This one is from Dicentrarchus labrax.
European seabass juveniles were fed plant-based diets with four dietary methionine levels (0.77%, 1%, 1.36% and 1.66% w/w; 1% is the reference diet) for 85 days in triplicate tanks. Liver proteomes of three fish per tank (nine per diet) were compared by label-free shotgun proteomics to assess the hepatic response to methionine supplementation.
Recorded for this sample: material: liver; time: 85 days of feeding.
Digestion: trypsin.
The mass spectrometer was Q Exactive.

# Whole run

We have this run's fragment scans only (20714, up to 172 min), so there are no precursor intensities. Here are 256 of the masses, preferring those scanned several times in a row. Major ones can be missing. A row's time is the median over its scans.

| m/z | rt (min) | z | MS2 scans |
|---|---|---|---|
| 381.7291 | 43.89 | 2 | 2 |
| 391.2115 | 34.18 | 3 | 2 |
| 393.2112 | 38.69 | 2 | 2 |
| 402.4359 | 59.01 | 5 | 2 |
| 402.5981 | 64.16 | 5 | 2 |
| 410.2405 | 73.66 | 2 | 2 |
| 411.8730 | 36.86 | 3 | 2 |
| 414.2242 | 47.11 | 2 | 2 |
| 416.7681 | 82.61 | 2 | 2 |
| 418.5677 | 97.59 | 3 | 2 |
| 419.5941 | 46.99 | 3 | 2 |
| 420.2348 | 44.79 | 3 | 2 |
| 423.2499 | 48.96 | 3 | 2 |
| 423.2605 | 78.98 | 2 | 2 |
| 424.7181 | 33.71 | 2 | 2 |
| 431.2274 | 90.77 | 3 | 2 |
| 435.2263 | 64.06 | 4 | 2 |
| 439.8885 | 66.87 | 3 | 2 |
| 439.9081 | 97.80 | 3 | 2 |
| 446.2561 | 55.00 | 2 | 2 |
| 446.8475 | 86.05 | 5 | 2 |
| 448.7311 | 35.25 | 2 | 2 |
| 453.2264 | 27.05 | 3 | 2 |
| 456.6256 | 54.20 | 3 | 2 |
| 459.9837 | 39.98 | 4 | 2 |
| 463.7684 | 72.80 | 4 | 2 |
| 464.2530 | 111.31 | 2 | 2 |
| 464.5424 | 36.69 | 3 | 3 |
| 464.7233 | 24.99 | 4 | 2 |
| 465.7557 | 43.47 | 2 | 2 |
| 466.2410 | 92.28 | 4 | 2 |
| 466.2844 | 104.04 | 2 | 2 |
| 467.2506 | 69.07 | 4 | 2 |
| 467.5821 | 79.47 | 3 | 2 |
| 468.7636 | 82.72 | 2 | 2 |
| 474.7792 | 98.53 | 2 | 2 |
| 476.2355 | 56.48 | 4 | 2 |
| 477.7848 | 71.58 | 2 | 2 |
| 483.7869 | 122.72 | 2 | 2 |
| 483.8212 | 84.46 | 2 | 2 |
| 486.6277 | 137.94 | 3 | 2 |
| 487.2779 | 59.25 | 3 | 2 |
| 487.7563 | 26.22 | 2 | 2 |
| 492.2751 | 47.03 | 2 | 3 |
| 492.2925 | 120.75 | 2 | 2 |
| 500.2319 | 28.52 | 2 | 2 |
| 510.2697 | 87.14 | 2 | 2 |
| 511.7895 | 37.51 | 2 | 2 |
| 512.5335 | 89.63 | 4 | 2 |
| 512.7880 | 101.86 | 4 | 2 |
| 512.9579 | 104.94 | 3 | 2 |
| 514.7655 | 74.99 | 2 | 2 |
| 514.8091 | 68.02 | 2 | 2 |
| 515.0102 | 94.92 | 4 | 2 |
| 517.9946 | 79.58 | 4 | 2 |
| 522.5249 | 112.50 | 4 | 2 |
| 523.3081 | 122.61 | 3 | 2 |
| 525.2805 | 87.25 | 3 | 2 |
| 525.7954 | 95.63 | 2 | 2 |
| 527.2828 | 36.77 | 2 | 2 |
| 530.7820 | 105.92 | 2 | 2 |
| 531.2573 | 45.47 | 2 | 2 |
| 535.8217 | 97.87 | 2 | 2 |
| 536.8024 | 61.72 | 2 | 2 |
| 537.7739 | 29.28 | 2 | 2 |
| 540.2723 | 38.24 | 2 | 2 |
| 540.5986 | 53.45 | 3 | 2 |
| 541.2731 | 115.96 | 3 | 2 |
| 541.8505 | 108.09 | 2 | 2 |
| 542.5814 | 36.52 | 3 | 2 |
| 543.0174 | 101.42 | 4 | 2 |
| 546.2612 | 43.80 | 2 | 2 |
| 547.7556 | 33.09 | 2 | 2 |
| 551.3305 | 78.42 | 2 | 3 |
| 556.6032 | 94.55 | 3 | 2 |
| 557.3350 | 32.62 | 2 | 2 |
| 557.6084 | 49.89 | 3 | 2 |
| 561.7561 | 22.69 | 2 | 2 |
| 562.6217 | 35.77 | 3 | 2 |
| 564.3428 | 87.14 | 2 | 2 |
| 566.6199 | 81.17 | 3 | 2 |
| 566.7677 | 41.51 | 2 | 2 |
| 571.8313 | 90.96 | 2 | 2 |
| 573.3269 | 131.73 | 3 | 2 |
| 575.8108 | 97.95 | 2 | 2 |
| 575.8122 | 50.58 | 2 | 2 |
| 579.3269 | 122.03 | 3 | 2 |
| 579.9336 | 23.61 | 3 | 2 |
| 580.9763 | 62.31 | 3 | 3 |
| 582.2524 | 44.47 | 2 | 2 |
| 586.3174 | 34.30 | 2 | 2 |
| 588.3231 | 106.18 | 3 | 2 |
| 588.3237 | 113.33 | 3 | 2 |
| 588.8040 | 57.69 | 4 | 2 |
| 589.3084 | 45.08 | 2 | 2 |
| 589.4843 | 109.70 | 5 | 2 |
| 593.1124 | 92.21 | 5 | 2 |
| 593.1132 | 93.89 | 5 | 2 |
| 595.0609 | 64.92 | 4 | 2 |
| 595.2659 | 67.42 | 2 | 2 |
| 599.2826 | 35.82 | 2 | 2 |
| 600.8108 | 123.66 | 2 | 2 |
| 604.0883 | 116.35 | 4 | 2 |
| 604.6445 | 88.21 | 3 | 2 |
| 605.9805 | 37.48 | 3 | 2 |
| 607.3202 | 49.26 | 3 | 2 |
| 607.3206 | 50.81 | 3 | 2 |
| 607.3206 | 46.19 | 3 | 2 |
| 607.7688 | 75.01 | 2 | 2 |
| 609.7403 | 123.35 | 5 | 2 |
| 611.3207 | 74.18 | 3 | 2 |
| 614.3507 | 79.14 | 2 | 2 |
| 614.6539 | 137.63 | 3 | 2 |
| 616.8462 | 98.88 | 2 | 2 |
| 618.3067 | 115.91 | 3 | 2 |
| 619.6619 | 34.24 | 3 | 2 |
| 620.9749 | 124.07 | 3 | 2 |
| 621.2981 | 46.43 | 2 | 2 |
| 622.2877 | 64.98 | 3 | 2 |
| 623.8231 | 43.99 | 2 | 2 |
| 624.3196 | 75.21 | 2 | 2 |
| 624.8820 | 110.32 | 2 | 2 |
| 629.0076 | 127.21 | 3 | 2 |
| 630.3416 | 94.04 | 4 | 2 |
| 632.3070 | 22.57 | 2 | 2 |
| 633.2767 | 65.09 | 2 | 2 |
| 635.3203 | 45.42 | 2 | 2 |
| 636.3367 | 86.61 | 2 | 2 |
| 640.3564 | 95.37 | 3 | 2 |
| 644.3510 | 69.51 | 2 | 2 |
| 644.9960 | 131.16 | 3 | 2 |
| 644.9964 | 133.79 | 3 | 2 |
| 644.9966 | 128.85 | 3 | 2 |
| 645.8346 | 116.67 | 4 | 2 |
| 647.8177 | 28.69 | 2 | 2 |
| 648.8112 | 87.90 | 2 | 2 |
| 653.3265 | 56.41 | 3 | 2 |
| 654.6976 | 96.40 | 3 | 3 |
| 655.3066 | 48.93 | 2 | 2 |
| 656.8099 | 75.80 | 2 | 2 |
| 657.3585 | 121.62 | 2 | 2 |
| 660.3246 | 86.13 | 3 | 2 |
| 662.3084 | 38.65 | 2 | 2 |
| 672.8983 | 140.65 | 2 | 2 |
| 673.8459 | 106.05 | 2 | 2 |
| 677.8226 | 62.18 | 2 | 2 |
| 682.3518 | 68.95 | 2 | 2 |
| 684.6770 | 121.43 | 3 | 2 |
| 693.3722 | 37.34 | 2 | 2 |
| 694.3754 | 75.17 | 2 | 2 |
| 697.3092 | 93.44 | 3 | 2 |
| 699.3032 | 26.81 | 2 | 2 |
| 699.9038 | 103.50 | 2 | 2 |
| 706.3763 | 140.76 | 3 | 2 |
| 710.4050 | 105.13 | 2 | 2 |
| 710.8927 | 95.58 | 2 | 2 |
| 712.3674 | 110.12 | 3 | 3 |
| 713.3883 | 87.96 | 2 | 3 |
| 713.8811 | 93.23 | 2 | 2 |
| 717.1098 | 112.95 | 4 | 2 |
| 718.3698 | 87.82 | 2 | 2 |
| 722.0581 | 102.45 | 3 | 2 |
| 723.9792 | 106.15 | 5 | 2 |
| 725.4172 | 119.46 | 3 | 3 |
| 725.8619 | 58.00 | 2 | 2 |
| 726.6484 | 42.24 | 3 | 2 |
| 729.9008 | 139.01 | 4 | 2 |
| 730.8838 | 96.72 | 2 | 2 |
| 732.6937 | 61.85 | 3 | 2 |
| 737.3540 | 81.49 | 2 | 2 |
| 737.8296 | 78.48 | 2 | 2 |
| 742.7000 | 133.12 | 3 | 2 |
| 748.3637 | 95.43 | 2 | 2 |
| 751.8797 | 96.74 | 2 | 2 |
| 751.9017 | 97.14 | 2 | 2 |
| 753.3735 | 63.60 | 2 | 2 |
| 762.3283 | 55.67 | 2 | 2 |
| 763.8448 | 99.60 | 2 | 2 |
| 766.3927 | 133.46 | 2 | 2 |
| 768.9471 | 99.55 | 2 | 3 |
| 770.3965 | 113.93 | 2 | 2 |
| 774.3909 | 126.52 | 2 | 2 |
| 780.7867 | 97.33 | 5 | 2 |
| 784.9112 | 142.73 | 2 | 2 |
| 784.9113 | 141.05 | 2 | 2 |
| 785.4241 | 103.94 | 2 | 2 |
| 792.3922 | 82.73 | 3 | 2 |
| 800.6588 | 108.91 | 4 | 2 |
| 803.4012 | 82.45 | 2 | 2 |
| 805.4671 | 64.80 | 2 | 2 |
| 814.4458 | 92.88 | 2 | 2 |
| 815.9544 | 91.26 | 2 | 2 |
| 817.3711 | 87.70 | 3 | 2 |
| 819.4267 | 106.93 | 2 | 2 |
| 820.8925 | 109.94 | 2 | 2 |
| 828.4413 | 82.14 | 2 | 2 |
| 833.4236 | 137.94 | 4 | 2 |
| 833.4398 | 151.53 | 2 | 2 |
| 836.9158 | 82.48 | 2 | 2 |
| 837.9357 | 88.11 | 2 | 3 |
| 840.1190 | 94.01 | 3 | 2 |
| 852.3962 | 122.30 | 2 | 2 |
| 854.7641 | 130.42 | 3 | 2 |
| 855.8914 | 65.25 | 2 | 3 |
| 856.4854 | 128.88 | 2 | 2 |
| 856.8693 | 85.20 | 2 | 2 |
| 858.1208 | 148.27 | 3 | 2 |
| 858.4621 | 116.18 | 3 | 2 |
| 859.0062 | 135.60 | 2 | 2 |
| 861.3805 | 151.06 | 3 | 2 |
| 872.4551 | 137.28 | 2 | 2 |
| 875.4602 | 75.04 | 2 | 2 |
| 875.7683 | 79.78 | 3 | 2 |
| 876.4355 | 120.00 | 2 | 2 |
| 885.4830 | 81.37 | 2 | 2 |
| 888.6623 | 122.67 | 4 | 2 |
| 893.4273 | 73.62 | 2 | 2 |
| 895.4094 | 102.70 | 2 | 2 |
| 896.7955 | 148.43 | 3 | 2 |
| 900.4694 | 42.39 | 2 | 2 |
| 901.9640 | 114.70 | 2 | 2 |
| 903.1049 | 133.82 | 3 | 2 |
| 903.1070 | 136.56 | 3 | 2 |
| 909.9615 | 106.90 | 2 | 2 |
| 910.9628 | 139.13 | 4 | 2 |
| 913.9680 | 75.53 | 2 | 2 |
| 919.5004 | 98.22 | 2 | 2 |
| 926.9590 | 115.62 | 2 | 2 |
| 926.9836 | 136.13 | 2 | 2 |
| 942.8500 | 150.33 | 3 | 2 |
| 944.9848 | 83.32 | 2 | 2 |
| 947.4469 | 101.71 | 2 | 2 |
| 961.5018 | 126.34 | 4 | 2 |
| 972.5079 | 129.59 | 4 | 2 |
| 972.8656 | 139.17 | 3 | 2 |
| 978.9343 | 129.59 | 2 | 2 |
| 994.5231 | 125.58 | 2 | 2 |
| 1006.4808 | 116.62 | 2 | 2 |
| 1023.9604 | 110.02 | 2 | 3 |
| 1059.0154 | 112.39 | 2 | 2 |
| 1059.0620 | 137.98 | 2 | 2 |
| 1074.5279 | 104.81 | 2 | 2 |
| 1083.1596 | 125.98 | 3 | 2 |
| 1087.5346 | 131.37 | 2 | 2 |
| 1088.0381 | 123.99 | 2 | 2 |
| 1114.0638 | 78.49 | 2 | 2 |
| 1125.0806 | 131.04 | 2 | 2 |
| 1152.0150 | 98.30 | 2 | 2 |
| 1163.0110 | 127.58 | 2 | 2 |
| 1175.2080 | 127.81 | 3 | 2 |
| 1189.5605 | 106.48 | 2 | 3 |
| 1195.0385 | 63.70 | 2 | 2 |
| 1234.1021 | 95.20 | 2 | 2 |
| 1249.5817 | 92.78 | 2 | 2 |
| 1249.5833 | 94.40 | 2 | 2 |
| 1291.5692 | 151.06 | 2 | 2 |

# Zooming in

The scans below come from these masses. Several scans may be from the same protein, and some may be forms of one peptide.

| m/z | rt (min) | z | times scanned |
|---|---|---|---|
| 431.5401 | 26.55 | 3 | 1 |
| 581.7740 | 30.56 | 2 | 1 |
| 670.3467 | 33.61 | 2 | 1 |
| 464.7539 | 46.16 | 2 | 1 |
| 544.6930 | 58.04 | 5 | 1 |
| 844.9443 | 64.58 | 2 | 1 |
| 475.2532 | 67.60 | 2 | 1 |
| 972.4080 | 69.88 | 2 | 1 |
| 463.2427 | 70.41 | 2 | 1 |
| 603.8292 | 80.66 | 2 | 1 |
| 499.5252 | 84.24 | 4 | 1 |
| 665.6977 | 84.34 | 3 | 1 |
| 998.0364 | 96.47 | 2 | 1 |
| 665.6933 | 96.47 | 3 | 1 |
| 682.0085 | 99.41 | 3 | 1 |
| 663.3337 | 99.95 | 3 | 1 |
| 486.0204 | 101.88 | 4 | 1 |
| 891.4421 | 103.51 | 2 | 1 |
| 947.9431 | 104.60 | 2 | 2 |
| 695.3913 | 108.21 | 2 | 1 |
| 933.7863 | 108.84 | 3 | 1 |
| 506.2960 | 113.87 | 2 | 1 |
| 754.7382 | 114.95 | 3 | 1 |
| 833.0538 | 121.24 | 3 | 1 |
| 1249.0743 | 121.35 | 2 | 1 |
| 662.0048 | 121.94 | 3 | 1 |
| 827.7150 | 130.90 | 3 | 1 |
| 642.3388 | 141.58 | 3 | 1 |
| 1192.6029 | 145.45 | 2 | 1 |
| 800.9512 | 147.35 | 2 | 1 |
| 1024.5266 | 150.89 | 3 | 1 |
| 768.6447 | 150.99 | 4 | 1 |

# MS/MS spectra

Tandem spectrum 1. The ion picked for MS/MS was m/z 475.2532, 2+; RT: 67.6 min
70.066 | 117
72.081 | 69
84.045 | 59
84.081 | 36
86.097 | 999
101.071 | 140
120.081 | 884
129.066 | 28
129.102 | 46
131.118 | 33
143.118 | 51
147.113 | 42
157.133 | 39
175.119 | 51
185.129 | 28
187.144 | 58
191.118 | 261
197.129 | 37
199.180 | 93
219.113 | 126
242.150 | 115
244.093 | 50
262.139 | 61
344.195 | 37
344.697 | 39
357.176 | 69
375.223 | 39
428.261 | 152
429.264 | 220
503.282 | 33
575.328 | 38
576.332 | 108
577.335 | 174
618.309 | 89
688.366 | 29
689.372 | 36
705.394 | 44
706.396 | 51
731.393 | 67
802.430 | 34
What each peak is: 147.11: y1 +K, 262.14: y2 +D, 375.22: y3 +L, 503.28: y4 +Q, 618.31: y5 +D, 731.39: y6 +I, 802.43: y7 +A, 219.11: b2 +FA, 688.37: b6, 129.10: y1-H2O, 191.12: a2, 157.13: internal AI-CO, 185.13: internal AI, 242.15: internal QL, 244.09: internal DQ, 357.18: internal IDQ, 84.05: imm Q-NH3, 84.08: imm K-NH3, 86.10: imm L/I, 101.07: imm Q, 120.08: imm F
Possible identities: {"FAIDQLDK": "almost certain"}

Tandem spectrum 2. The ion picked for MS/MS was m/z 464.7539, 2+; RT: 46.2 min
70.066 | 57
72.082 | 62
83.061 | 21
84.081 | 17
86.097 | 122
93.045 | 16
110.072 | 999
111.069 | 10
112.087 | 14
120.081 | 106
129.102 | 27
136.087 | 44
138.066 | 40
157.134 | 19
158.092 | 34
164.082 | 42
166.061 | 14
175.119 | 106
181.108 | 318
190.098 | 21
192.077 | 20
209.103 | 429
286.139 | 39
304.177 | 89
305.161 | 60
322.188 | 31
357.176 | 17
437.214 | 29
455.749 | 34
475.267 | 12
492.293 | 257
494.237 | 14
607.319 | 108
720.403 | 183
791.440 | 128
What each peak is: 175.12: y1 +R, 492.29: y4 +GLF, 720.40: y6 +ID, 791.44: y7 +A, 209.10: b2 +HA, 322.19: b3 +I, 437.21: b4 +D, 494.24: b5 +G, 607.32: b6 +L, 158.09: y1-NH3, 305.16: y2-NH3, 475.27: y4-NH3, 304.18: b3-H2O, 181.11: a2, 455.75: p-H2O(2+), 286.14: internal IDG, 357.18: internal AIDG, 86.10: imm L/I, 110.07: imm H, 112.09: imm R-NH3, 120.08: imm F
Possible identities: {"HAIDGLFR": "almost certain"}

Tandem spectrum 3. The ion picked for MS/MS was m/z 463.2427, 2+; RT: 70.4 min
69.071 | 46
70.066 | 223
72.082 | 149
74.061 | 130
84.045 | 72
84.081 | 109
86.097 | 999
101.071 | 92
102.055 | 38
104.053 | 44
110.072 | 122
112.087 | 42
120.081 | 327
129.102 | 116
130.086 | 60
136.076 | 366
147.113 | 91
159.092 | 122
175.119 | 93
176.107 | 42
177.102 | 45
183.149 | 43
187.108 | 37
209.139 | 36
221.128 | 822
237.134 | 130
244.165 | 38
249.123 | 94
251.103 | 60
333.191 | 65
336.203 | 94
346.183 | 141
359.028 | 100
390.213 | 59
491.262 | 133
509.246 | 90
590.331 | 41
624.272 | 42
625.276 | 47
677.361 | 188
What each peak is: 147.11: y1 +K, 333.19: y2 +W, 390.21: y3 +G, 491.26: y4 +T, 590.33: y5 +V, 677.36: y6 +S, 249.12: b2 +TF, 129.10: y1-H2O, 130.09: y1-NH3, 74.06: a1, 221.13: a2, 187.11: internal SV, 72.08: imm V, 84.08: imm K-NH3, 120.08: imm F, 159.09: imm W
Possible identities: {"TFSVTGWK": "almost certain"}

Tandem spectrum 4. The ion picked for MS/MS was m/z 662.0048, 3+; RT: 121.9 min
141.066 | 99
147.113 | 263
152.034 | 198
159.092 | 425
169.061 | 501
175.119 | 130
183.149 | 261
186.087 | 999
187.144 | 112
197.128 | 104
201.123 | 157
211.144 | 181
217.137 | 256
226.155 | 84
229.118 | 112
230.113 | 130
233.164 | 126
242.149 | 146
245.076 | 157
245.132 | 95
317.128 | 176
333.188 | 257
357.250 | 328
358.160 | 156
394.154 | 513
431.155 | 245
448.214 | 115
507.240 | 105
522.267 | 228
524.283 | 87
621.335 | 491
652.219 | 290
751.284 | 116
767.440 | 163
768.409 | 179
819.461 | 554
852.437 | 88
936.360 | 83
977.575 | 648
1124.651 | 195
What each peak is: 147.11: y1 +K, 357.25: y3 +PL, 767.44: y7, 977.58: y9 +PL, 1124.65: y10 +F, 186.09: b2 +GQ, 317.13: b3 +M, 169.06: b2-NH3, 358.16: internal IDE, 431.16: internal DEW, 522.27: internal PLSSH, 621.34: internal PLSSHV, 159.09: imm W
Possible identities: {"GQMIDEWFPLSSHVPLK": "highly likely"}

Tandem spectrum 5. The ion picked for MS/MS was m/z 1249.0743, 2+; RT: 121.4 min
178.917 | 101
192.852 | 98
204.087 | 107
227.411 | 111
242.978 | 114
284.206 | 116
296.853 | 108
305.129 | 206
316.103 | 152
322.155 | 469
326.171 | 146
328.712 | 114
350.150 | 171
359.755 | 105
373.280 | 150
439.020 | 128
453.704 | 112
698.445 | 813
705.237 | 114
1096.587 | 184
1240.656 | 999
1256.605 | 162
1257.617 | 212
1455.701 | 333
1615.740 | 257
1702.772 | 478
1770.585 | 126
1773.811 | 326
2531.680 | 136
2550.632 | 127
What each peak is: 373.28: y3 +LIK, 698.45: y6 +PLD, 1096.59: y9 +C(cam)TH, 1256.61: y10 +C(cam), 1455.70: y13 +GAA, 1615.74: y14 +C(cam), 1702.77: y15 +S, 1773.81: y16 +A, 350.15: b2 +WY, 322.16: a2, 326.17: internal PLD, 1257.62: y10 13C
Possible identities: {"WYFGGLASC(cam)GAAC(cam)C(cam)THPLDLIK": "highly likely"}

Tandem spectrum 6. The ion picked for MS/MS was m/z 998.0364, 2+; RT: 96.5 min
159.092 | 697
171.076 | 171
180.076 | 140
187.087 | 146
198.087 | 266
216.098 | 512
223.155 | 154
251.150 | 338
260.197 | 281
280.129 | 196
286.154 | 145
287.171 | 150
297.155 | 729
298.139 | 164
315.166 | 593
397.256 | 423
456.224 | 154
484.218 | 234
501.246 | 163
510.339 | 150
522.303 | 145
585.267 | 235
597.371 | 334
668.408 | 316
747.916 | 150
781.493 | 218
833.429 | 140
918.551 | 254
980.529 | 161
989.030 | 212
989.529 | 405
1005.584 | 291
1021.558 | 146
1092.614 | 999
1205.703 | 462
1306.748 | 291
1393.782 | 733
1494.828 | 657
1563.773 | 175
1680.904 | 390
What each peak is: 260.20: y2 +LK, 397.26: y3 +H, 510.34: y4 +L, 597.37: y5 +S, 668.41: y6 +A, 781.49: y7 +L, 918.55: y8 +H, 1005.58: y9 +S, 1092.61: y10 +S, 1205.70: y11 +I, 1306.75: y12 +T, 1393.78: y13 +S, 1494.83: y14 +T, 747.92: y14(2+), 1680.90: y15 +W, 216.10: b2 +QS, 315.17: b3 +V, 501.25: b4 +W, 198.09: b2-H2O, 297.16: b3-H2O, 298.14: b3-NH3, 484.22: b4-NH3, 585.27: b5-NH3, 287.17: a3, 989.03: p-H2O(2+), 989.53: p-NH3(2+), 223.16: internal HL-CO, 251.15: internal HL, 286.15: internal VW, 159.09: imm W
Possible identities: {"QSVWTSTISSHLASLHLK": "almost certain"}

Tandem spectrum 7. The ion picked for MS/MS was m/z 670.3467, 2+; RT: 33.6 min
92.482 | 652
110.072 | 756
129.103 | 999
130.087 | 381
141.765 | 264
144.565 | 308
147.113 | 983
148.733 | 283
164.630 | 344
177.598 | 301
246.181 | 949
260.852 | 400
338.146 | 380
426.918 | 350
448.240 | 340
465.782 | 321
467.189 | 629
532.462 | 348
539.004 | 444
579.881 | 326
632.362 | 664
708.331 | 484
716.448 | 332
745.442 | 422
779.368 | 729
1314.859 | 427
What each peak is: 147.11: y1 +K, 246.18: y2 +V, 448.24: y4 +SD, 632.36: y6 +AI, 745.44: y7 +L, 338.15: b3 +EAH, 467.19: b4 +E, 708.33: b6 +QL, 779.37: b7 +A, 129.10: y1-H2O, 130.09: y1-NH3, 110.07: imm H
Possible identities: {"EAHEQLAISDVK": "almost certain"}

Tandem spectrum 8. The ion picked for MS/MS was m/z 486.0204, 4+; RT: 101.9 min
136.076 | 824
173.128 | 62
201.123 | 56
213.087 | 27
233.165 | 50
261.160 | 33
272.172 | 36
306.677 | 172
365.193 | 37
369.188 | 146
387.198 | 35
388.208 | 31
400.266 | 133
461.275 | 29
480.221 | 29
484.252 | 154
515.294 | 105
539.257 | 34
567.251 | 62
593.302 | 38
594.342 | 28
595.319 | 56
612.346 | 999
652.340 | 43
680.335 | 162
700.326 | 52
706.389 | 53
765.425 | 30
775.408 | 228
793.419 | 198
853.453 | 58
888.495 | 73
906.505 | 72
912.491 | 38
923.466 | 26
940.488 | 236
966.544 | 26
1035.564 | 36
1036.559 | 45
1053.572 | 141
What each peak is: 400.27: y3 +RPK, 515.29: y4 +D, 612.35: y5 +P, 306.68: y5(2+), 775.41: y6 +Y, 388.21: y6(2+), 888.50: y7 +L, 1035.56: y8 +F, 201.12: b2 +IS, 680.34: b6, 793.42: b7 +L, 906.51: b8 +L, 1053.57: b9 +F, 594.34: y5-H2O, 595.32: y5-NH3, 173.13: a2, 652.34: a6, 765.43: a7, 213.09: internal PD, 233.17: internal LF-CO, 261.16: internal LF, 365.19: internal LNH, 369.19: internal PDR, 480.22: internal DLNH, 136.08: imm Y, 1036.56: y8 13C
Possible identities: {"ISDLNHLLFLYPDRPK": "almost certain"}

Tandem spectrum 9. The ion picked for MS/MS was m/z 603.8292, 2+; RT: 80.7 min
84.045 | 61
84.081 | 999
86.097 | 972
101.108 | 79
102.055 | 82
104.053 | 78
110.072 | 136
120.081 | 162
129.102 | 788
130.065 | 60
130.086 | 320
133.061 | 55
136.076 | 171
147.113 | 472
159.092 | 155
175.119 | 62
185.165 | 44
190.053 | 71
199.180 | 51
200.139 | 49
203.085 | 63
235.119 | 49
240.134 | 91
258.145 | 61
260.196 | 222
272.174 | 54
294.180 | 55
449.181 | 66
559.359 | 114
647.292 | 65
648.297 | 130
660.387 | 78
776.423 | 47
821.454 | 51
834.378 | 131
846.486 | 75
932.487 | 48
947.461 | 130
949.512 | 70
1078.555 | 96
What each peak is: 147.11: y1 +K, 260.20: y2 +I, 559.36: y4 +WL, 821.45: y6 +FD, 949.51: y7 +Q, 1078.56: y8 +E, 258.15: b2 +KE, 648.30: b5 +QFD, 834.38: b6 +W, 947.46: b7 +L, 129.10: y1-H2O, 130.09: y1-NH3, 932.49: y7-NH3, 240.13: b2-H2O, 101.11: a1, 449.18: internal FDW, 84.05: imm E-H2O, 84.08: imm K-NH3, 86.10: imm L/I, 102.06: imm E, 120.08: imm F, 159.09: imm W
Possible identities: {"KEQFDWLIK": "almost certain"}

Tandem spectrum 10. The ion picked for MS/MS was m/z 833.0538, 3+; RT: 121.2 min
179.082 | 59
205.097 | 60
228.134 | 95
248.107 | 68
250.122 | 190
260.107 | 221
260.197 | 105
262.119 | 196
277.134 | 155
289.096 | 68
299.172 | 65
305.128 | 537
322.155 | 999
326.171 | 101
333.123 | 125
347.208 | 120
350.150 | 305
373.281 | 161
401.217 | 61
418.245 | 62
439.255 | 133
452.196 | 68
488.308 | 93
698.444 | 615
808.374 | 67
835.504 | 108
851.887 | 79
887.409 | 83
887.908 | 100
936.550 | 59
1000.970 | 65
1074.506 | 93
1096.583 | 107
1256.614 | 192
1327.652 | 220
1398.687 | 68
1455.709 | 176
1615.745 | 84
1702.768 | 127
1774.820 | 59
Same neutral mass as scan 5, at another charge and at about the same time. Recurring here: scan 5's b2, y3, y6, y9, y10, y13, y14 and y15.
What each peak is: 260.20: y2 +IK, 373.28: y3 +L, 488.31: y4 +D, 698.44: y6 +PL, 835.50: y7 +H, 936.55: y8 +T, 1096.58: y9 +C(cam), 1256.61: y10 +C(cam), 1327.65: y11 +A, 1398.69: y12 +A, 1455.71: y13 +G, 1615.75: y14 +C(cam), 808.37: y14(2+), 1702.77: y15 +S, 851.89: y15(2+), 887.41: y16(2+) +A, 1000.97: y19(2+) +GGL, 1074.51: y20(2+) +F, 350.15: b2 +WY, 322.16: a2, 205.10: internal FG, 228.13: internal GGL, 262.12: internal FGG, 289.10: internal C(cam)GA, 299.17: internal GGLA, 326.17: internal PLD, 439.26: internal PLDL, 887.91: y16(2+) 13C
Possible identities: {"WYFGGLASC(cam)GAAC(cam)C(cam)THPLDLIK": "almost certain"}

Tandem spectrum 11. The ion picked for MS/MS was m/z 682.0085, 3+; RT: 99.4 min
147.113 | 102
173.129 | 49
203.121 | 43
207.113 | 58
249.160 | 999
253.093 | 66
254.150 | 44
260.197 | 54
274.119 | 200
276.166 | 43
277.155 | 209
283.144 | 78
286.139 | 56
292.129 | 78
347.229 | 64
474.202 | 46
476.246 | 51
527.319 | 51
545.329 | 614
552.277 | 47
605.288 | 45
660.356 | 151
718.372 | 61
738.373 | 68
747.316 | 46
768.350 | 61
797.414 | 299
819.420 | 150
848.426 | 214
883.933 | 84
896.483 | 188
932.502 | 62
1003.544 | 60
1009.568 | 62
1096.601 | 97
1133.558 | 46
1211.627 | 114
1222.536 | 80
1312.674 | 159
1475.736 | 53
What each peak is: no assignments
Possible identities: unidentified

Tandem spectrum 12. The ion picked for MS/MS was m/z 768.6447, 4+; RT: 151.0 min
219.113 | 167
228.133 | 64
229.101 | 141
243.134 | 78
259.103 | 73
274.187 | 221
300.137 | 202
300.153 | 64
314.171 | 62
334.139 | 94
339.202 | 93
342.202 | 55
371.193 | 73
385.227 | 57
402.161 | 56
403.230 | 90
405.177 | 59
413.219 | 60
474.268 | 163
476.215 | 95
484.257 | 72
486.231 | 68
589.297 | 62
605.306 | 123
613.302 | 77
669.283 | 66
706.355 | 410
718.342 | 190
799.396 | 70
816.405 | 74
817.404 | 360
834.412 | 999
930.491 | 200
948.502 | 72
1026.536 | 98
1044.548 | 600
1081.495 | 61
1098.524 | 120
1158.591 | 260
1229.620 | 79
What each peak is: 274.19: y2 +VR, 403.23: y3 +E, 474.27: y4 +A, 605.31: y5 +M, 706.36: y6 +T, 834.41: y7 +Q, 1044.55: y9 +PI, 219.11: b2 +AF, 405.18: b4 +AD, 476.22: b5 +A, 589.30: b6 +L, 718.34: b7 +E, 817.40: b8 +V, 930.49: b9 +I, 1158.59: b11 +PM, 1229.62: b12 +A, 816.41: y7-H2O, 1026.54: y9-H2O, 799.40: b8-H2O, 228.13: internal LN, 229.10: internal PM, 243.13: internal LE, 259.10: internal NSG, 300.14: internal PMA, 300.15: internal DAL, 314.17: internal ALE, 334.14: internal FAD, 339.20: internal PIQ, 342.20: internal LEV, 371.19: internal ADAL, 402.16: internal AENS, 413.22: internal IPMA, 484.26: internal PMALA, 613.30: internal PMALAE
Possible identities: {"AFADALEVIPMALAENSGLNPIQTMAEVR": "almost certain"}

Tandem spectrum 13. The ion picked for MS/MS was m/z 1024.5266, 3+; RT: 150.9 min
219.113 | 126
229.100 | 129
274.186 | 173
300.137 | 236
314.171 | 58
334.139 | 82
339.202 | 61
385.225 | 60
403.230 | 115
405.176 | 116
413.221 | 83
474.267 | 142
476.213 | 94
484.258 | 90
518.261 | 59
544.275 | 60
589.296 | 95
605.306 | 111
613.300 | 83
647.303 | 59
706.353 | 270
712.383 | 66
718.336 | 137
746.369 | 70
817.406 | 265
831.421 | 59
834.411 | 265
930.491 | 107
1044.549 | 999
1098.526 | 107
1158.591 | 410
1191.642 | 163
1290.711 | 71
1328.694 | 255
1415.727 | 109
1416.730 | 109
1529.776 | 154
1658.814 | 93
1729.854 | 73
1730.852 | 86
The same neutral mass as scan 12, in a different charge state and at about the same time. The peaks in common include scan 12's b11, y2, y3, y4, y5, y6, y7 and y9.
What each peak is: 274.19: y2 +VR, 403.23: y3 +E, 474.27: y4 +A, 605.31: y5 +M, 706.35: y6 +T, 834.41: y7 +Q, 1044.55: y9 +PI, 1328.69: y12 +GLN, 1415.73: y13 +S, 1529.78: y14 +N, 1658.81: y15 +E, 1729.85: y16 +A, 219.11: b2 +AF, 405.18: b4 +AD, 476.21: b5 +A, 589.30: b6 +L, 718.34: b7 +E, 817.41: b8 +V, 930.49: b9 +I, 1158.59: b11 +PM, 229.10: internal PM, 300.14: internal PMA, 314.17: internal ALE, 334.14: internal FAD, 339.20: internal PIQ, 413.22: internal IPMA, 484.26: internal PMALA, 613.30: internal PMALAE, 1416.73: y13 13C, 1730.85: y16 13C
Possible identities: {"AFADALEVIPMALAENSGLNPIQTMAEVR": "almost certain"}

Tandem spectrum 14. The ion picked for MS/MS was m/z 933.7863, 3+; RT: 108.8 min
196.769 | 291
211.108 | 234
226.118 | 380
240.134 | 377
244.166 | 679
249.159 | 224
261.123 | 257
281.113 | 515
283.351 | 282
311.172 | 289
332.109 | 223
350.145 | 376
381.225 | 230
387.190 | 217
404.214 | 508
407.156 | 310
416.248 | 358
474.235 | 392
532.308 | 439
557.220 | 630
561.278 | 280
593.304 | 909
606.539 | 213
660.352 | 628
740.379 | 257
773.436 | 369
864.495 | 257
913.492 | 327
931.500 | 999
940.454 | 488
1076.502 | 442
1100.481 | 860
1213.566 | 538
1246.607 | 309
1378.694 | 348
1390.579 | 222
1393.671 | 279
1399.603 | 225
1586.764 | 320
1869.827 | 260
What each peak is: 244.17: y2 +PK, 381.23: y3 +H, 593.30: y5 +PD, 740.38: y6 +F, 940.45: y8 +AE, 1100.48: y9 +C(cam), 1213.57: y10 +L, 561.28: b4, 660.35: b5 +V, 773.44: b6 +L, 931.50: b8 +GT, 913.49: b8-H2O, 249.16: a2, 226.12: internal PQ, 332.11: internal SED, 350.15: internal PDH, 557.22: internal PQSED
Possible identities: {"LYFHVLGTPQSEDVLC(cam)AEFPDHPK": "highly likely"}

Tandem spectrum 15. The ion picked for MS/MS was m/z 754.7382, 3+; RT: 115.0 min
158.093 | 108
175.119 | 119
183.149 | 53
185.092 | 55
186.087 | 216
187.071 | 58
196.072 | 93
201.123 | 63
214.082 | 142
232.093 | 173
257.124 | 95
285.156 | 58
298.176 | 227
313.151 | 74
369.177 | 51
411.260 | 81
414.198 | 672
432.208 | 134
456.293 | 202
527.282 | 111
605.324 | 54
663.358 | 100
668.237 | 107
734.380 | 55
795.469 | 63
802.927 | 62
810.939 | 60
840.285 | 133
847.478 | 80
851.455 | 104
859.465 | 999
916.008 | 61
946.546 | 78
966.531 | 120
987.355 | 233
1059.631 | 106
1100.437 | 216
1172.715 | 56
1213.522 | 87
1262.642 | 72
What each peak is: no assignments
Possible identities: unknown

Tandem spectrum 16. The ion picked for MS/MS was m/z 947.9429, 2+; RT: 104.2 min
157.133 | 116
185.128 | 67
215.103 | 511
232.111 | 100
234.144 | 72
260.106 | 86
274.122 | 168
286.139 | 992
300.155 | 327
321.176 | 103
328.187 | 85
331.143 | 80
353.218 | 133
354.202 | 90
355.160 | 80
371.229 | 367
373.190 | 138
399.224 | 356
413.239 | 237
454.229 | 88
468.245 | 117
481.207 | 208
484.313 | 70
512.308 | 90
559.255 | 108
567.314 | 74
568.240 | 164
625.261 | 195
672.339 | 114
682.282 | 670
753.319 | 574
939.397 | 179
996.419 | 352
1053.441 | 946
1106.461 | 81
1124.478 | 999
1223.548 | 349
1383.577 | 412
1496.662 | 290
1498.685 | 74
What each peak is: 234.14: y2 +SK, 321.18: y3 +S, 481.21: y4 +C(cam), 568.24: y5 +S, 625.26: y6 +G, 682.28: y7 +G, 753.32: y8 +A, 939.40: y9 +W, 996.42: y10 +G, 1053.44: y11 +G, 1124.48: y12 +A, 1223.55: y13 +V, 1383.58: y14 +C(cam), 1496.66: y15 +L, 215.10: b2 +VD, 286.14: b3 +A, 399.22: b4 +I, 512.31: b5 +L, 672.34: b6 +C(cam), 1106.46: y12-H2O, 371.23: a4, 484.31: a5, 157.13: internal AI-CO, 185.13: internal AI, 232.11: internal C(cam)V-CO, 260.11: internal C(cam)V, 274.12: internal LC(cam), 300.16: internal DAI, 331.14: internal C(cam)VA, 373.19: internal LC(cam)V, 413.24: internal DAIL
Possible identities: {"VDAILC(cam)VAGGWAGGSC(cam)SSK": "almost certain"}

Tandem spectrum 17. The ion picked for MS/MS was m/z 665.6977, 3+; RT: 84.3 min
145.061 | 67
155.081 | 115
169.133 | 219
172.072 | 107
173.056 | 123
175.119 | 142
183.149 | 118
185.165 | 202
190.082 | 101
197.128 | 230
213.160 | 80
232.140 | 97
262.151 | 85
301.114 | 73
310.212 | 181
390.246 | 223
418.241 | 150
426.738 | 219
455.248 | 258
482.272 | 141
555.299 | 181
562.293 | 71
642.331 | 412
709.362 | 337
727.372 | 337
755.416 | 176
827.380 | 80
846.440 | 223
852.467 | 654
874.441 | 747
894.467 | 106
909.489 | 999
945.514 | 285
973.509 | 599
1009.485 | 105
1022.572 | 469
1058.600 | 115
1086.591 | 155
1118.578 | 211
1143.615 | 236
What each peak is: 175.12: y1 +R, 418.24: y4 +SGV, 555.30: y5 +H, 642.33: y6 +S, 755.42: y7 +L, 852.47: y8 +P, 426.74: y8(2+), 909.49: y9 +G, 455.25: y9(2+), 1022.57: y10 +L, 482.27: b4, 727.37: b7 +GTS, 874.44: b8 +F, 973.51: b9 +V, 1086.59: b10 +L, 1143.62: b11 +G, 709.36: b7-H2O, 846.44: a8, 945.51: a9, 1058.60: a10, 145.06: internal SG, 155.08: internal GP, 173.06: internal DG, 185.17: internal VL-CO, 213.16: internal VL
Possible identities: {"RPLDGTSFVLGPLSHSGVR": "almost certain"}

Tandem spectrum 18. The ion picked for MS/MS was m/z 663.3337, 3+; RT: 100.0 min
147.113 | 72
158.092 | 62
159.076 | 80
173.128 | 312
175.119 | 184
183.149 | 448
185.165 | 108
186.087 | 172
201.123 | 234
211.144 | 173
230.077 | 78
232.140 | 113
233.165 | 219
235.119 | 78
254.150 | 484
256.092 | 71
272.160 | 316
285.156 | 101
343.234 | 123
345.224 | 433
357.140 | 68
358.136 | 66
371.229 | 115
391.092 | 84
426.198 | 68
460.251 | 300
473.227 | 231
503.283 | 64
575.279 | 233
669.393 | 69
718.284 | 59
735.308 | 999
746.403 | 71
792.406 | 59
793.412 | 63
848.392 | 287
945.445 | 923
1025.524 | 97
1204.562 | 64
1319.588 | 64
What each peak is: no assignments
Possible identities: none found

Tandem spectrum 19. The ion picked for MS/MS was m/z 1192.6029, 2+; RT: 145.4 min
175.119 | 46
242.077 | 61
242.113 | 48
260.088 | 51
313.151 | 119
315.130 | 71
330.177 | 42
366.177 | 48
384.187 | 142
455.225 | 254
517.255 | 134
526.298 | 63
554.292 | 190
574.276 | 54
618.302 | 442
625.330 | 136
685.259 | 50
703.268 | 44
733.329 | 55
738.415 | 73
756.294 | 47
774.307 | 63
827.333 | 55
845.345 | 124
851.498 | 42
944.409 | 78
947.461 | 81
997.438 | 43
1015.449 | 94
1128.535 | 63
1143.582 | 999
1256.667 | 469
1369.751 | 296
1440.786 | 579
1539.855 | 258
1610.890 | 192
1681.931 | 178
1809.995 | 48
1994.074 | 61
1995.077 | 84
What each peak is: 175.12: y1 +R, 517.26: y4 +PMN, 618.30: y5 +T, 733.33: y6 +D, 947.46: y8 +TL, 1143.58: y10 +PV, 1256.67: y11 +L, 1369.75: y12 +I, 1440.79: y13 +A, 1539.86: y14 +V, 1610.89: y15 +A, 1681.93: y16 +A, 1810.00: y18 +GA, 1994.07: y20 +PS, 260.09: b3 +N(deam)SG, 703.27: b8, 774.31: b9 +A, 845.35: b10 +A, 944.41: b11 +V, 1015.45: b12 +A, 1128.54: b13 +I, 242.08: b3-H2O, 685.26: b8-H2O, 756.29: b9-H2O, 827.33: b10-H2O, 997.44: b12-H2O, 242.11: internal PSG, 313.15: internal PSGA, 384.19: internal PSGAA, 455.23: internal PSGAAA, 1995.08: y20 13C
Possible identities: {"N(deam)SGMPSGAAAVAILPVTLDTPMNR": "almost certain"}

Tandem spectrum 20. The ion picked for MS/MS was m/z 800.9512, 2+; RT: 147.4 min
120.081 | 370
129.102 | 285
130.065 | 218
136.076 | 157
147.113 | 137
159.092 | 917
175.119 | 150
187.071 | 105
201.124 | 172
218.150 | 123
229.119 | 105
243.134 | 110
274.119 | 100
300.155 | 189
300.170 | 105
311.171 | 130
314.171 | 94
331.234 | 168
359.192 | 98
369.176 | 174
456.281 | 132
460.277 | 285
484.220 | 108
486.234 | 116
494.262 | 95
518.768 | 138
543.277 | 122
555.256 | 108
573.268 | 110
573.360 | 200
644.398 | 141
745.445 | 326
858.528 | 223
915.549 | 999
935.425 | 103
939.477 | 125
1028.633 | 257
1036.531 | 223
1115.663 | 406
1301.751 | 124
What each peak is: 147.11: y1 +K, 218.15: y2 +A, 331.23: y3 +L, 460.28: y4 +E, 573.36: y5 +I, 644.40: y6 +A, 745.45: y7 +T, 858.53: y8 +I, 915.55: y9 +G, 1028.63: y10 +L, 1115.66: y11 +S, 1301.75: y12 +W, 187.07: b2 +AD, 300.16: b3 +I, 486.23: b4 +W, 573.27: b5 +S, 129.10: y1-H2O, 201.12: y2-NH3, 555.26: b5-H2O, 229.12: internal DI, 243.13: internal IE, 274.12: internal WS, 300.17: internal IW, 314.17: internal AIE, 159.09: imm W
Possible identities: {"ADIWSLGITAIELAK": "almost certain"}
Probably co-isolated: NPVNYFAEVEQLAFDPSNMPPGIEPSPDK, 4+, precursor 801.38. Ions: 311.17: b3, 359.19: y3, 543.28: y5, 935.43: b8, 939.48: y9, 1036.53: y10

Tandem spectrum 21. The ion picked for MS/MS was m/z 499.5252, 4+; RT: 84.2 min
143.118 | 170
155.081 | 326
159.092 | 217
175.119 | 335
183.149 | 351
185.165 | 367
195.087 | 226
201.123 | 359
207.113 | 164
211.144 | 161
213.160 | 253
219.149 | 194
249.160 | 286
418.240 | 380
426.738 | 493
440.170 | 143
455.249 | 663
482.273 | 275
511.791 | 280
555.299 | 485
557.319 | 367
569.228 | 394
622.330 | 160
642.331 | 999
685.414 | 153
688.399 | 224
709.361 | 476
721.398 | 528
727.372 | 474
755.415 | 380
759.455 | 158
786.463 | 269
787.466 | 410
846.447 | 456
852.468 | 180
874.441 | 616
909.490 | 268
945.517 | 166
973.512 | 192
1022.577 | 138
Same neutral mass as scan 17, in a different charge state and at about the same time. The peaks in common include that scan's y5, y6, y7, y8, y8(2+), y9, y9(2+) and y10.
What each peak is: 175.12: y1 +R, 418.24: y4 +SGV, 555.30: y5 +H, 642.33: y6 +S, 755.42: y7 +L, 852.47: y8 +P, 426.74: y8(2+), 909.49: y9 +G, 455.25: y9(2+), 1022.58: y10 +L, 511.79: y10(2+), 482.27: b4, 727.37: b7 +GTS, 874.44: b8 +F, 973.51: b9 +V, 622.33: b6-H2O, 709.36: b7-H2O, 846.45: a8, 945.52: a9, 155.08: internal GP, 183.15: internal PL-CO, 185.17: internal VL-CO, 201.12: internal LS, 211.14: internal PL, 213.16: internal VL
Possible identities: {"RPLDGTSFVLGPLSHSGVR": "almost certain"}

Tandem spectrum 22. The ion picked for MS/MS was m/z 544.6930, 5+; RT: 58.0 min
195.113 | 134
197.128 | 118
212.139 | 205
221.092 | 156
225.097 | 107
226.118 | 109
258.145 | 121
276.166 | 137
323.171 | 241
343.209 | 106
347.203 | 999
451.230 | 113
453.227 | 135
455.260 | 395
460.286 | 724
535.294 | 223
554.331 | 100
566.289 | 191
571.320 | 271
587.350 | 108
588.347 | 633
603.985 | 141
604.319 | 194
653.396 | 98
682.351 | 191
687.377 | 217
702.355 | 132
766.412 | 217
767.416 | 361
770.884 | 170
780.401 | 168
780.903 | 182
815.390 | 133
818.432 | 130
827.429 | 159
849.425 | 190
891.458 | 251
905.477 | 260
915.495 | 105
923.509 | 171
What each peak is: 276.17: y2 +TR, 347.20: y3 +A, 460.29: y4 +L, 588.35: y5 +Q, 453.23: b9(2+), 780.40: b14(2+), 566.29: b15(3+) +H, 905.48: b16(2+) +L, 603.99: b16(3+), 571.32: y5-NH3, 195.11: internal PP, 226.12: internal PQ, 323.17: internal PPQ, 451.23: internal PPQQ, 604.32: b16(3+) 13C, 780.90: b14(2+) 13C
Possible identities: {"GVGPDKDHVYLQLHHLPPQQLATR": "highly likely"}

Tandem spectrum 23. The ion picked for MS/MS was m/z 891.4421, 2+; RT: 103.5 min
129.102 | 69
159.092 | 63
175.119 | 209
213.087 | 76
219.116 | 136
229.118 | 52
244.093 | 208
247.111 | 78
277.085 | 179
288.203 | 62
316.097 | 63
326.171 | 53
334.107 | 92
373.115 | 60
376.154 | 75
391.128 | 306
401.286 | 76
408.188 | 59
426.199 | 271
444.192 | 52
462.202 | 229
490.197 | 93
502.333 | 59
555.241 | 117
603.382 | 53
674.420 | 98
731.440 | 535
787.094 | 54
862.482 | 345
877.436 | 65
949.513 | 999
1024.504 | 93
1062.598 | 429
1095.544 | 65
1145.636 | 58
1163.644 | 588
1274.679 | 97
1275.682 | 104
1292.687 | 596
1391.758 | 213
What each peak is: no assignments
Possible identities: no peptide assigned

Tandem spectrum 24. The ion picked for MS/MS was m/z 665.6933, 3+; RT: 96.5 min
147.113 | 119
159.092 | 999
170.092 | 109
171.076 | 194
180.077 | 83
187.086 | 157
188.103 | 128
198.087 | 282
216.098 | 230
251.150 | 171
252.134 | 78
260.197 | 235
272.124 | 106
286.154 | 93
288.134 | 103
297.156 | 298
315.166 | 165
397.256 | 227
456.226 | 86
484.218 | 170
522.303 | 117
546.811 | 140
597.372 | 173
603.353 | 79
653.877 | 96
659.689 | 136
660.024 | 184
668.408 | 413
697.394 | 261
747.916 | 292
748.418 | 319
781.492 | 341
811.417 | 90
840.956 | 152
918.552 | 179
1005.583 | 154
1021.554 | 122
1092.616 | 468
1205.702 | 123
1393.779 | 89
Same neutral mass as scan 6, at another charge and at about the same time. The peaks in common include scan 6's y6, y7, y8, y9, y10, y11, y13 and y14(2+).
What each peak is: 147.11: y1 +K, 260.20: y2 +L, 397.26: y3 +H, 597.37: y5 +SL, 668.41: y6 +A, 781.49: y7 +L, 918.55: y8 +H, 1005.58: y9 +S, 1092.62: y10 +S, 546.81: y10(2+), 1205.70: y11 +I, 603.35: y11(2+), 653.88: y12(2+) +T, 1393.78: y13 +S, 697.39: y13(2+), 747.92: y14(2+) +T, 840.96: y15(2+) +W, 216.10: b2 +QS, 315.17: b3 +V, 198.09: b2-H2O, 297.16: b3-H2O, 484.22: b4-NH3, 188.10: a2, 659.69: p-H2O(3+), 660.02: p-NH3(3+), 251.15: internal HL, 286.15: internal VW, 288.13: internal WT, 159.09: imm W, 748.42: y14(2+) 13C
Possible identities: {"QSVWTSTISSHLASLHLK": "almost certain"}

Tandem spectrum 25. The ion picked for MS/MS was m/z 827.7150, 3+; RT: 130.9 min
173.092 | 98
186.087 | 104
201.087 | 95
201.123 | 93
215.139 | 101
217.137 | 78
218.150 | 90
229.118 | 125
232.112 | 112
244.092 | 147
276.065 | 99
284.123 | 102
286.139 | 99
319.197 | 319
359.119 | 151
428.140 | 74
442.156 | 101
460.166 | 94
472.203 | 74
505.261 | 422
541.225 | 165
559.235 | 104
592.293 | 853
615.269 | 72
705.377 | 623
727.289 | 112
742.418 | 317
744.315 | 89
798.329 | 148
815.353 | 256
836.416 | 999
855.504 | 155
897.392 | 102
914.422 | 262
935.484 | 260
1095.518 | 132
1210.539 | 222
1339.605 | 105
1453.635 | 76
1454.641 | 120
What each peak is: no assignments
Possible identities: no confident match

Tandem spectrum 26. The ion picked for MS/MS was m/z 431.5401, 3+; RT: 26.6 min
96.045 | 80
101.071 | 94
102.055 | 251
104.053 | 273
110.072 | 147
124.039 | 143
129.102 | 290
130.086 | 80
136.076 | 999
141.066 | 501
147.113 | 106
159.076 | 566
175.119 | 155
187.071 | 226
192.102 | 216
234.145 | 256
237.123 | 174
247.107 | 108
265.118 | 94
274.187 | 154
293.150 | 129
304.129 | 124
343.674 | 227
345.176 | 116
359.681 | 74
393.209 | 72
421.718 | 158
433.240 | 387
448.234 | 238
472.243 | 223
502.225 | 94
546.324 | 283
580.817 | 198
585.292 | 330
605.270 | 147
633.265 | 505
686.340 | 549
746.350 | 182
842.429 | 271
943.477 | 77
What each peak is: 175.12: y1 +R, 448.23: y3 +C(cam)L, 585.29: y4 +H, 293.15: y4(2+), 686.34: y5 +T, 343.67: y5(2+), 393.21: y6(2+) +V, 842.43: y7 +G, 421.72: y7(2+), 943.48: y8 +T, 472.24: y8(2+), 187.07: b2 +GE, 159.08: a2, 237.12: internal YT-CO, 247.11: internal YT-H2O, 265.12: internal YT, 102.06: imm E, 110.07: imm H, 136.08: imm Y
Possible identities: {"GEYTGVTHC(cam)LR": "almost certain"}
Probably co-isolated: MSREEILAQSK, 3+, precursor 431.23. Ions: 147.11: y1, 234.15: y2, 433.24: y4, 546.32: y5, 633.27: b5, 746.35: b6

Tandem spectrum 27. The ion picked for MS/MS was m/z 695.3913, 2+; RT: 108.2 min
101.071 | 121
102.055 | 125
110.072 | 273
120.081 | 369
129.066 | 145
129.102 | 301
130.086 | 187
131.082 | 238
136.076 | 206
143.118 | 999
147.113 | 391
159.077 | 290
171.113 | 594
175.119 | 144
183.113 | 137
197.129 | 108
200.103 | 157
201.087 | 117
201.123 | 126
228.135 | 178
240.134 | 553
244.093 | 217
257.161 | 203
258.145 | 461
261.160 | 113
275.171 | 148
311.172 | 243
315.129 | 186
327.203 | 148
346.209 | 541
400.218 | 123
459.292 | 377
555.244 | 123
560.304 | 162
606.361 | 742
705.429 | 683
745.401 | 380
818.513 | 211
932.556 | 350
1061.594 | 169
What each peak is: 147.11: y1 +K, 275.17: y2 +Q, 346.21: y3 +A, 459.29: y4 +L, 606.36: y5 +F, 705.43: y6 +V, 818.51: y7 +L, 932.56: y8 +N, 1061.59: y9 +E, 171.11: b2 +GL, 258.15: b3 +S, 129.10: y1-H2O, 130.09: y1-NH3, 257.16: y2-H2O, 240.13: b3-H2O, 311.17: b4-H2O, 555.24: b6-NH3, 143.12: a2, 131.08: internal SA-CO, 159.08: internal SA, 183.11: internal LS-H2O, 200.10: internal AQ, 201.09: internal AE, 201.12: internal LS, 228.14: internal NL, 244.09: internal EN, 261.16: internal FL, 315.13: internal AEN, 327.20: internal NLV, 101.07: imm Q, 102.06: imm E, 120.08: imm F
Possible identities: {"GLSAENLVFLAQK": "almost certain"}

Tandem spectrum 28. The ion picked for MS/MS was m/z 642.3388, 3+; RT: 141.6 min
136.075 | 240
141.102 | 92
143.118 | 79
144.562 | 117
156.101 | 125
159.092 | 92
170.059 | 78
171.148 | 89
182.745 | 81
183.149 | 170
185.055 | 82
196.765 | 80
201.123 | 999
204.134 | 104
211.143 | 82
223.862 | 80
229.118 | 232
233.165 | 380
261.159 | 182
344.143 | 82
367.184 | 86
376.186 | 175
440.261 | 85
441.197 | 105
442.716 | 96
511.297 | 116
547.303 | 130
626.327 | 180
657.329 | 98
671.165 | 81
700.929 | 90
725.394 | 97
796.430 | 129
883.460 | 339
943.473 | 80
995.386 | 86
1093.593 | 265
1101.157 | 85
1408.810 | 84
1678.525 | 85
What each peak is: 204.13: y2 +GK, 440.26: y4 +HV, 511.30: y5 +A, 626.33: y6 +D, 725.39: y7 +V, 796.43: y8 +A, 883.46: y9 +S, 1093.59: y11 +PL, 547.30: y11(2+), 229.12: b2 +DI, 376.19: b3 +F, 201.12: a2, 183.15: internal PL-CO, 211.14: internal PL, 233.17: internal IF-CO, 261.16: internal IF, 344.14: internal LDD, 441.20: internal LDDP
Possible identities: {"DIFLLDDPLSAVDAHVGK": "almost certain"}

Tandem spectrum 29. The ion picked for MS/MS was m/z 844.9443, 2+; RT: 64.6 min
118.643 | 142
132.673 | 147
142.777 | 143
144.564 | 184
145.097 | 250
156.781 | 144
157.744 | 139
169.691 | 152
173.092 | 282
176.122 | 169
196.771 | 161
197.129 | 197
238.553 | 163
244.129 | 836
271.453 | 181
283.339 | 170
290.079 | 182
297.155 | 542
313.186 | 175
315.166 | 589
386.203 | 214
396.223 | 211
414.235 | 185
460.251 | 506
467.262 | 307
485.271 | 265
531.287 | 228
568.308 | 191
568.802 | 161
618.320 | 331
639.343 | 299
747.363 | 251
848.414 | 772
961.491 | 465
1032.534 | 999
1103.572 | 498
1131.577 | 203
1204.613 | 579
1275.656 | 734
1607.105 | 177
What each peak is: 460.25: y4, 531.29: y5 +A, 618.32: y6 +S, 747.36: y7 +E, 848.41: y8 +T, 961.49: y9 +I, 1032.53: y10 +A, 1103.57: y11 +A, 1204.61: y12 +T, 1275.66: y13 +A, 173.09: b2 +TA, 244.13: b3 +A, 315.17: b4 +A, 414.24: b5 +V, 485.27: b6 +A, 297.16: b4-H2O, 396.22: b5-H2O, 467.26: b6-H2O, 568.31: b7-H2O, 639.34: b8-H2O, 145.10: a2, 313.19: internal AAAV
Possible identities: {"TAAAVATAAITESAPTSR": "almost certain"}

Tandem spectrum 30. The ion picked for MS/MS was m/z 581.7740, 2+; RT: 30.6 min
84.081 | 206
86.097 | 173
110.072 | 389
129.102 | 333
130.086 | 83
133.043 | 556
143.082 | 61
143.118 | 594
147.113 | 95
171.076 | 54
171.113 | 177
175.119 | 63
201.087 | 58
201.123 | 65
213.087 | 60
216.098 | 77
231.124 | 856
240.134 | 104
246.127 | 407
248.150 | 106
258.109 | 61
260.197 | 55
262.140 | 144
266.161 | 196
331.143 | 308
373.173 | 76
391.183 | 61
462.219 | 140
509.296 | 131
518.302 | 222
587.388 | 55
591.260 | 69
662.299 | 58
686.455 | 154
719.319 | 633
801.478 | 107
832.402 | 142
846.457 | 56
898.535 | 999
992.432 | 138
What each peak is: 147.11: y1 +K, 262.14: y2 +D, 391.18: y3 +E, 462.22: y4 +A, 591.26: y5 +E, 662.30: y6 +A, 719.32: y7 +G, 832.40: y8 +L, 992.43: y9 +C(cam), 171.11: b2 +AV, 331.14: b3 +C(cam), 129.10: y1-H2O, 130.09: y1-NH3, 373.17: y3-H2O, 143.12: a2, 258.11: internal GAE, 84.08: imm K-NH3, 86.10: imm L/I, 133.04: imm C(cam)
Possible identities: {"AVC(cam)LGAEAEDK": "almost certain"}

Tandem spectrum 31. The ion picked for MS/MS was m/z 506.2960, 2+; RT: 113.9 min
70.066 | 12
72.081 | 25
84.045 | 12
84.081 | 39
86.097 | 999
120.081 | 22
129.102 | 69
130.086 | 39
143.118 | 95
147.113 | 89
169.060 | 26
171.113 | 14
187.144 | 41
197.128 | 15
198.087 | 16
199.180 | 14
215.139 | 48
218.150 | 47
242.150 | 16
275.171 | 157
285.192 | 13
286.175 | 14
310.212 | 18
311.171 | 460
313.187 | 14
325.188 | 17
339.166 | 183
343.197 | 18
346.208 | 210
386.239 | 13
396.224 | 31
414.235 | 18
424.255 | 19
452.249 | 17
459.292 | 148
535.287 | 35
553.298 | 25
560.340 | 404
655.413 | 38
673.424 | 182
What each peak is: 147.11: y1 +K, 218.15: y2 +A, 275.17: y3 +G, 346.21: y4 +A, 459.29: y5 +L, 560.34: y6 +T, 673.42: y7 +L, 169.06: b2 +(pyro)-QG, 339.17: b4 +GL, 452.25: b5 +L, 553.30: b6 +T, 129.10: y1-H2O, 130.09: y1-NH3, 655.41: y7-H2O, 535.29: b6-H2O, 84.05: a1, 198.09: a3, 311.17: a4, 424.26: a5, 143.12: internal GL-CO, 171.11: internal GL, 187.14: internal LT-CO, 197.13: internal LT-H2O, 215.14: internal LT, 242.15: internal LAG, 286.18: internal TLA, 313.19: internal LAGA, 343.20: internal TLAG, 84.08: imm K-NH3, 86.10: imm L/I
Possible identities: {"(pyro)-QGGLLTLAGAK": "almost certain"}

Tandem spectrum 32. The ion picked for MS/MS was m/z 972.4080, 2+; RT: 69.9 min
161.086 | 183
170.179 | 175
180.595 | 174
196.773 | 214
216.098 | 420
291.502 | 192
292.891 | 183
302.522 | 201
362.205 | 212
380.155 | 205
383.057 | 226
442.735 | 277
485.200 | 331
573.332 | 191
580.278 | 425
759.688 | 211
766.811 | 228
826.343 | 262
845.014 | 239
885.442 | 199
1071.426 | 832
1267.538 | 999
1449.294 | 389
What each peak is: 362.21: y3 +SQK, 580.28: y5 +SM, 826.34: y7 +MD, 1071.43: y10 +GGM, 1267.54: y12 +PV, 485.20: b5-H2O, 216.10: internal TN
Possible identities: {"EATNSSSPVGGMMDSMSQK": "highly likely"}

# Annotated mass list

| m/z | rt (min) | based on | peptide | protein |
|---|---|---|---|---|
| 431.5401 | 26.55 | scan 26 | GEYTGVTHC(cam)LR | slc25a10b |
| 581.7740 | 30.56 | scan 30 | AVC(cam)LGAEAEDK | npm1b |
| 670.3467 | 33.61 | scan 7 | EAHEQLAISDVK | nop58 |
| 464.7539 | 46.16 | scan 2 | HAIDGLFR | slc25a10b |
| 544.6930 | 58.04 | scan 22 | GVGPDKDHVYLQLHHLPPQQLATR | Succinate dehydrogenase [ubiquinone] flavoprotein subunit, mitochondrial (A0A8C4GFF4) |
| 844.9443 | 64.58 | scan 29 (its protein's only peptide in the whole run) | TAAAVATAAITESAPTSR | lbr (rests on one peptide) |
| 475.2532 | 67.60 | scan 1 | FAIDQLDK | T-complex protein 1 subunit epsilon (A0A8C4HYI5) |
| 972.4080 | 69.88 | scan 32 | EATNSSSPVGGMMDSMSQK | Signal transducer and activator of transcription (A0A8P4G957) |
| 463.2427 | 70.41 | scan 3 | TFSVTGWK | Kynurenine--oxoglutarate transaminase 3 (A0A8C4DEV6) |
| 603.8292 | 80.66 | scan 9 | KEQFDWLIK | prep |
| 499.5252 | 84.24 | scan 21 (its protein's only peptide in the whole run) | RPLDGTSFVLGPLSHSGVR | Uncharacterized protein (A0A8C4DQW5) (rests on one peptide) |
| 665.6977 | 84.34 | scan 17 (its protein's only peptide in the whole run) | RPLDGTSFVLGPLSHSGVR | Uncharacterized protein (A0A8C4DQW5) (rests on one peptide) |
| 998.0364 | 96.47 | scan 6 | QSVWTSTISSHLASLHLK | Dihydropteridine reductase (A0A8C4FEM5) |
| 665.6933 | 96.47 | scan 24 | QSVWTSTISSHLASLHLK | Dihydropteridine reductase (A0A8C4FEM5) |
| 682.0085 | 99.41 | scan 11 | unknown | - |
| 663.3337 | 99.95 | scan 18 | unknown | - |
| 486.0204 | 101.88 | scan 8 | ISDLNHLLFLYPDRPK | Signal transducer and activator of transcription (A0A8P4G957) |
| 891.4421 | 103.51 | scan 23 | unknown | - |
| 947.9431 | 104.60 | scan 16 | VDAILC(cam)VAGGWAGGSC(cam)SSK | Dihydropteridine reductase (A0A8C4FEM5) |
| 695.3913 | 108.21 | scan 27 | GLSAENLVFLAQK | Signal transducer and activator of transcription (A0A8P4G957) |
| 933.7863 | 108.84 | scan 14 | LYFHVLGTPQSEDVLC(cam)AEFPDHPK | prep |
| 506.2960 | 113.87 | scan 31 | (pyro)-QGGLLTLAGAK | Dihydropteridine reductase (A0A8C4FEM5) |
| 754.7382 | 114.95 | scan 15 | unknown | - |
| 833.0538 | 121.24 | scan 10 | WYFGGLASC(cam)GAAC(cam)C(cam)THPLDLIK | slc25a10b |
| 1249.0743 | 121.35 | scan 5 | WYFGGLASC(cam)GAAC(cam)C(cam)THPLDLIK | slc25a10b |
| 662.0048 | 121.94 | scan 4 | GQMIDEWFPLSSHVPLK | Ras GTPase-activating protein 1 (A0A8C4P136) |
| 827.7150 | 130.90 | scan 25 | unknown | - |
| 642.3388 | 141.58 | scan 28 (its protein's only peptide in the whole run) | DIFLLDDPLSAVDAHVGK | abcc12 (rests on one peptide) |
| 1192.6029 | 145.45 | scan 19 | N(deam)SGMPSGAAAVAILPVTLDTPMNR | Dihydropteridine reductase (A0A8C4FEM5) |
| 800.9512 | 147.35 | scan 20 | ADIWSLGITAIELAK | stk26 |
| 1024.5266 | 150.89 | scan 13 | AFADALEVIPMALAENSGLNPIQTMAEVR | T-complex protein 1 subunit epsilon (A0A8C4HYI5) |
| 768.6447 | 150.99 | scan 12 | AFADALEVIPMALAENSGLNPIQTMAEVR | T-complex protein 1 subunit epsilon (A0A8C4HYI5) |

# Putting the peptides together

- Scans 1, 12 and 13: 2 peptides of T-complex protein 1 subunit epsilon (A0A8C4HYI5). These scans cover residues 169-176 and 476-504 of its 567 residues.
- Scans 2, 5, 10 and 26: 3 peptides of Mitochondrial dicarboxylate carrier (slc25a10b, A0A8P4GS38). These scans cover residues 9-30, 142-149 and 231-241 of its 286 residues.
- Scans 6, 16, 19, 24 and 31: 4 peptides of Dihydropteridine reductase (A0A8C4FEM5). These scans cover residues 74-92, 104-132 and 162-185 of its 237 residues.
- Scans 8, 27 and 32: 3 peptides of Signal transducer and activator of transcription (A0A8P4G957). These scans cover residues 126-144, 528-540 and 665-680 of its 787 residues.
- Scans 9 and 14: 2 peptides of Prolyl endopeptidase (prep, A0A8C4HGG4). These scans cover residues 244-267 and 639-647 of its 744 residues.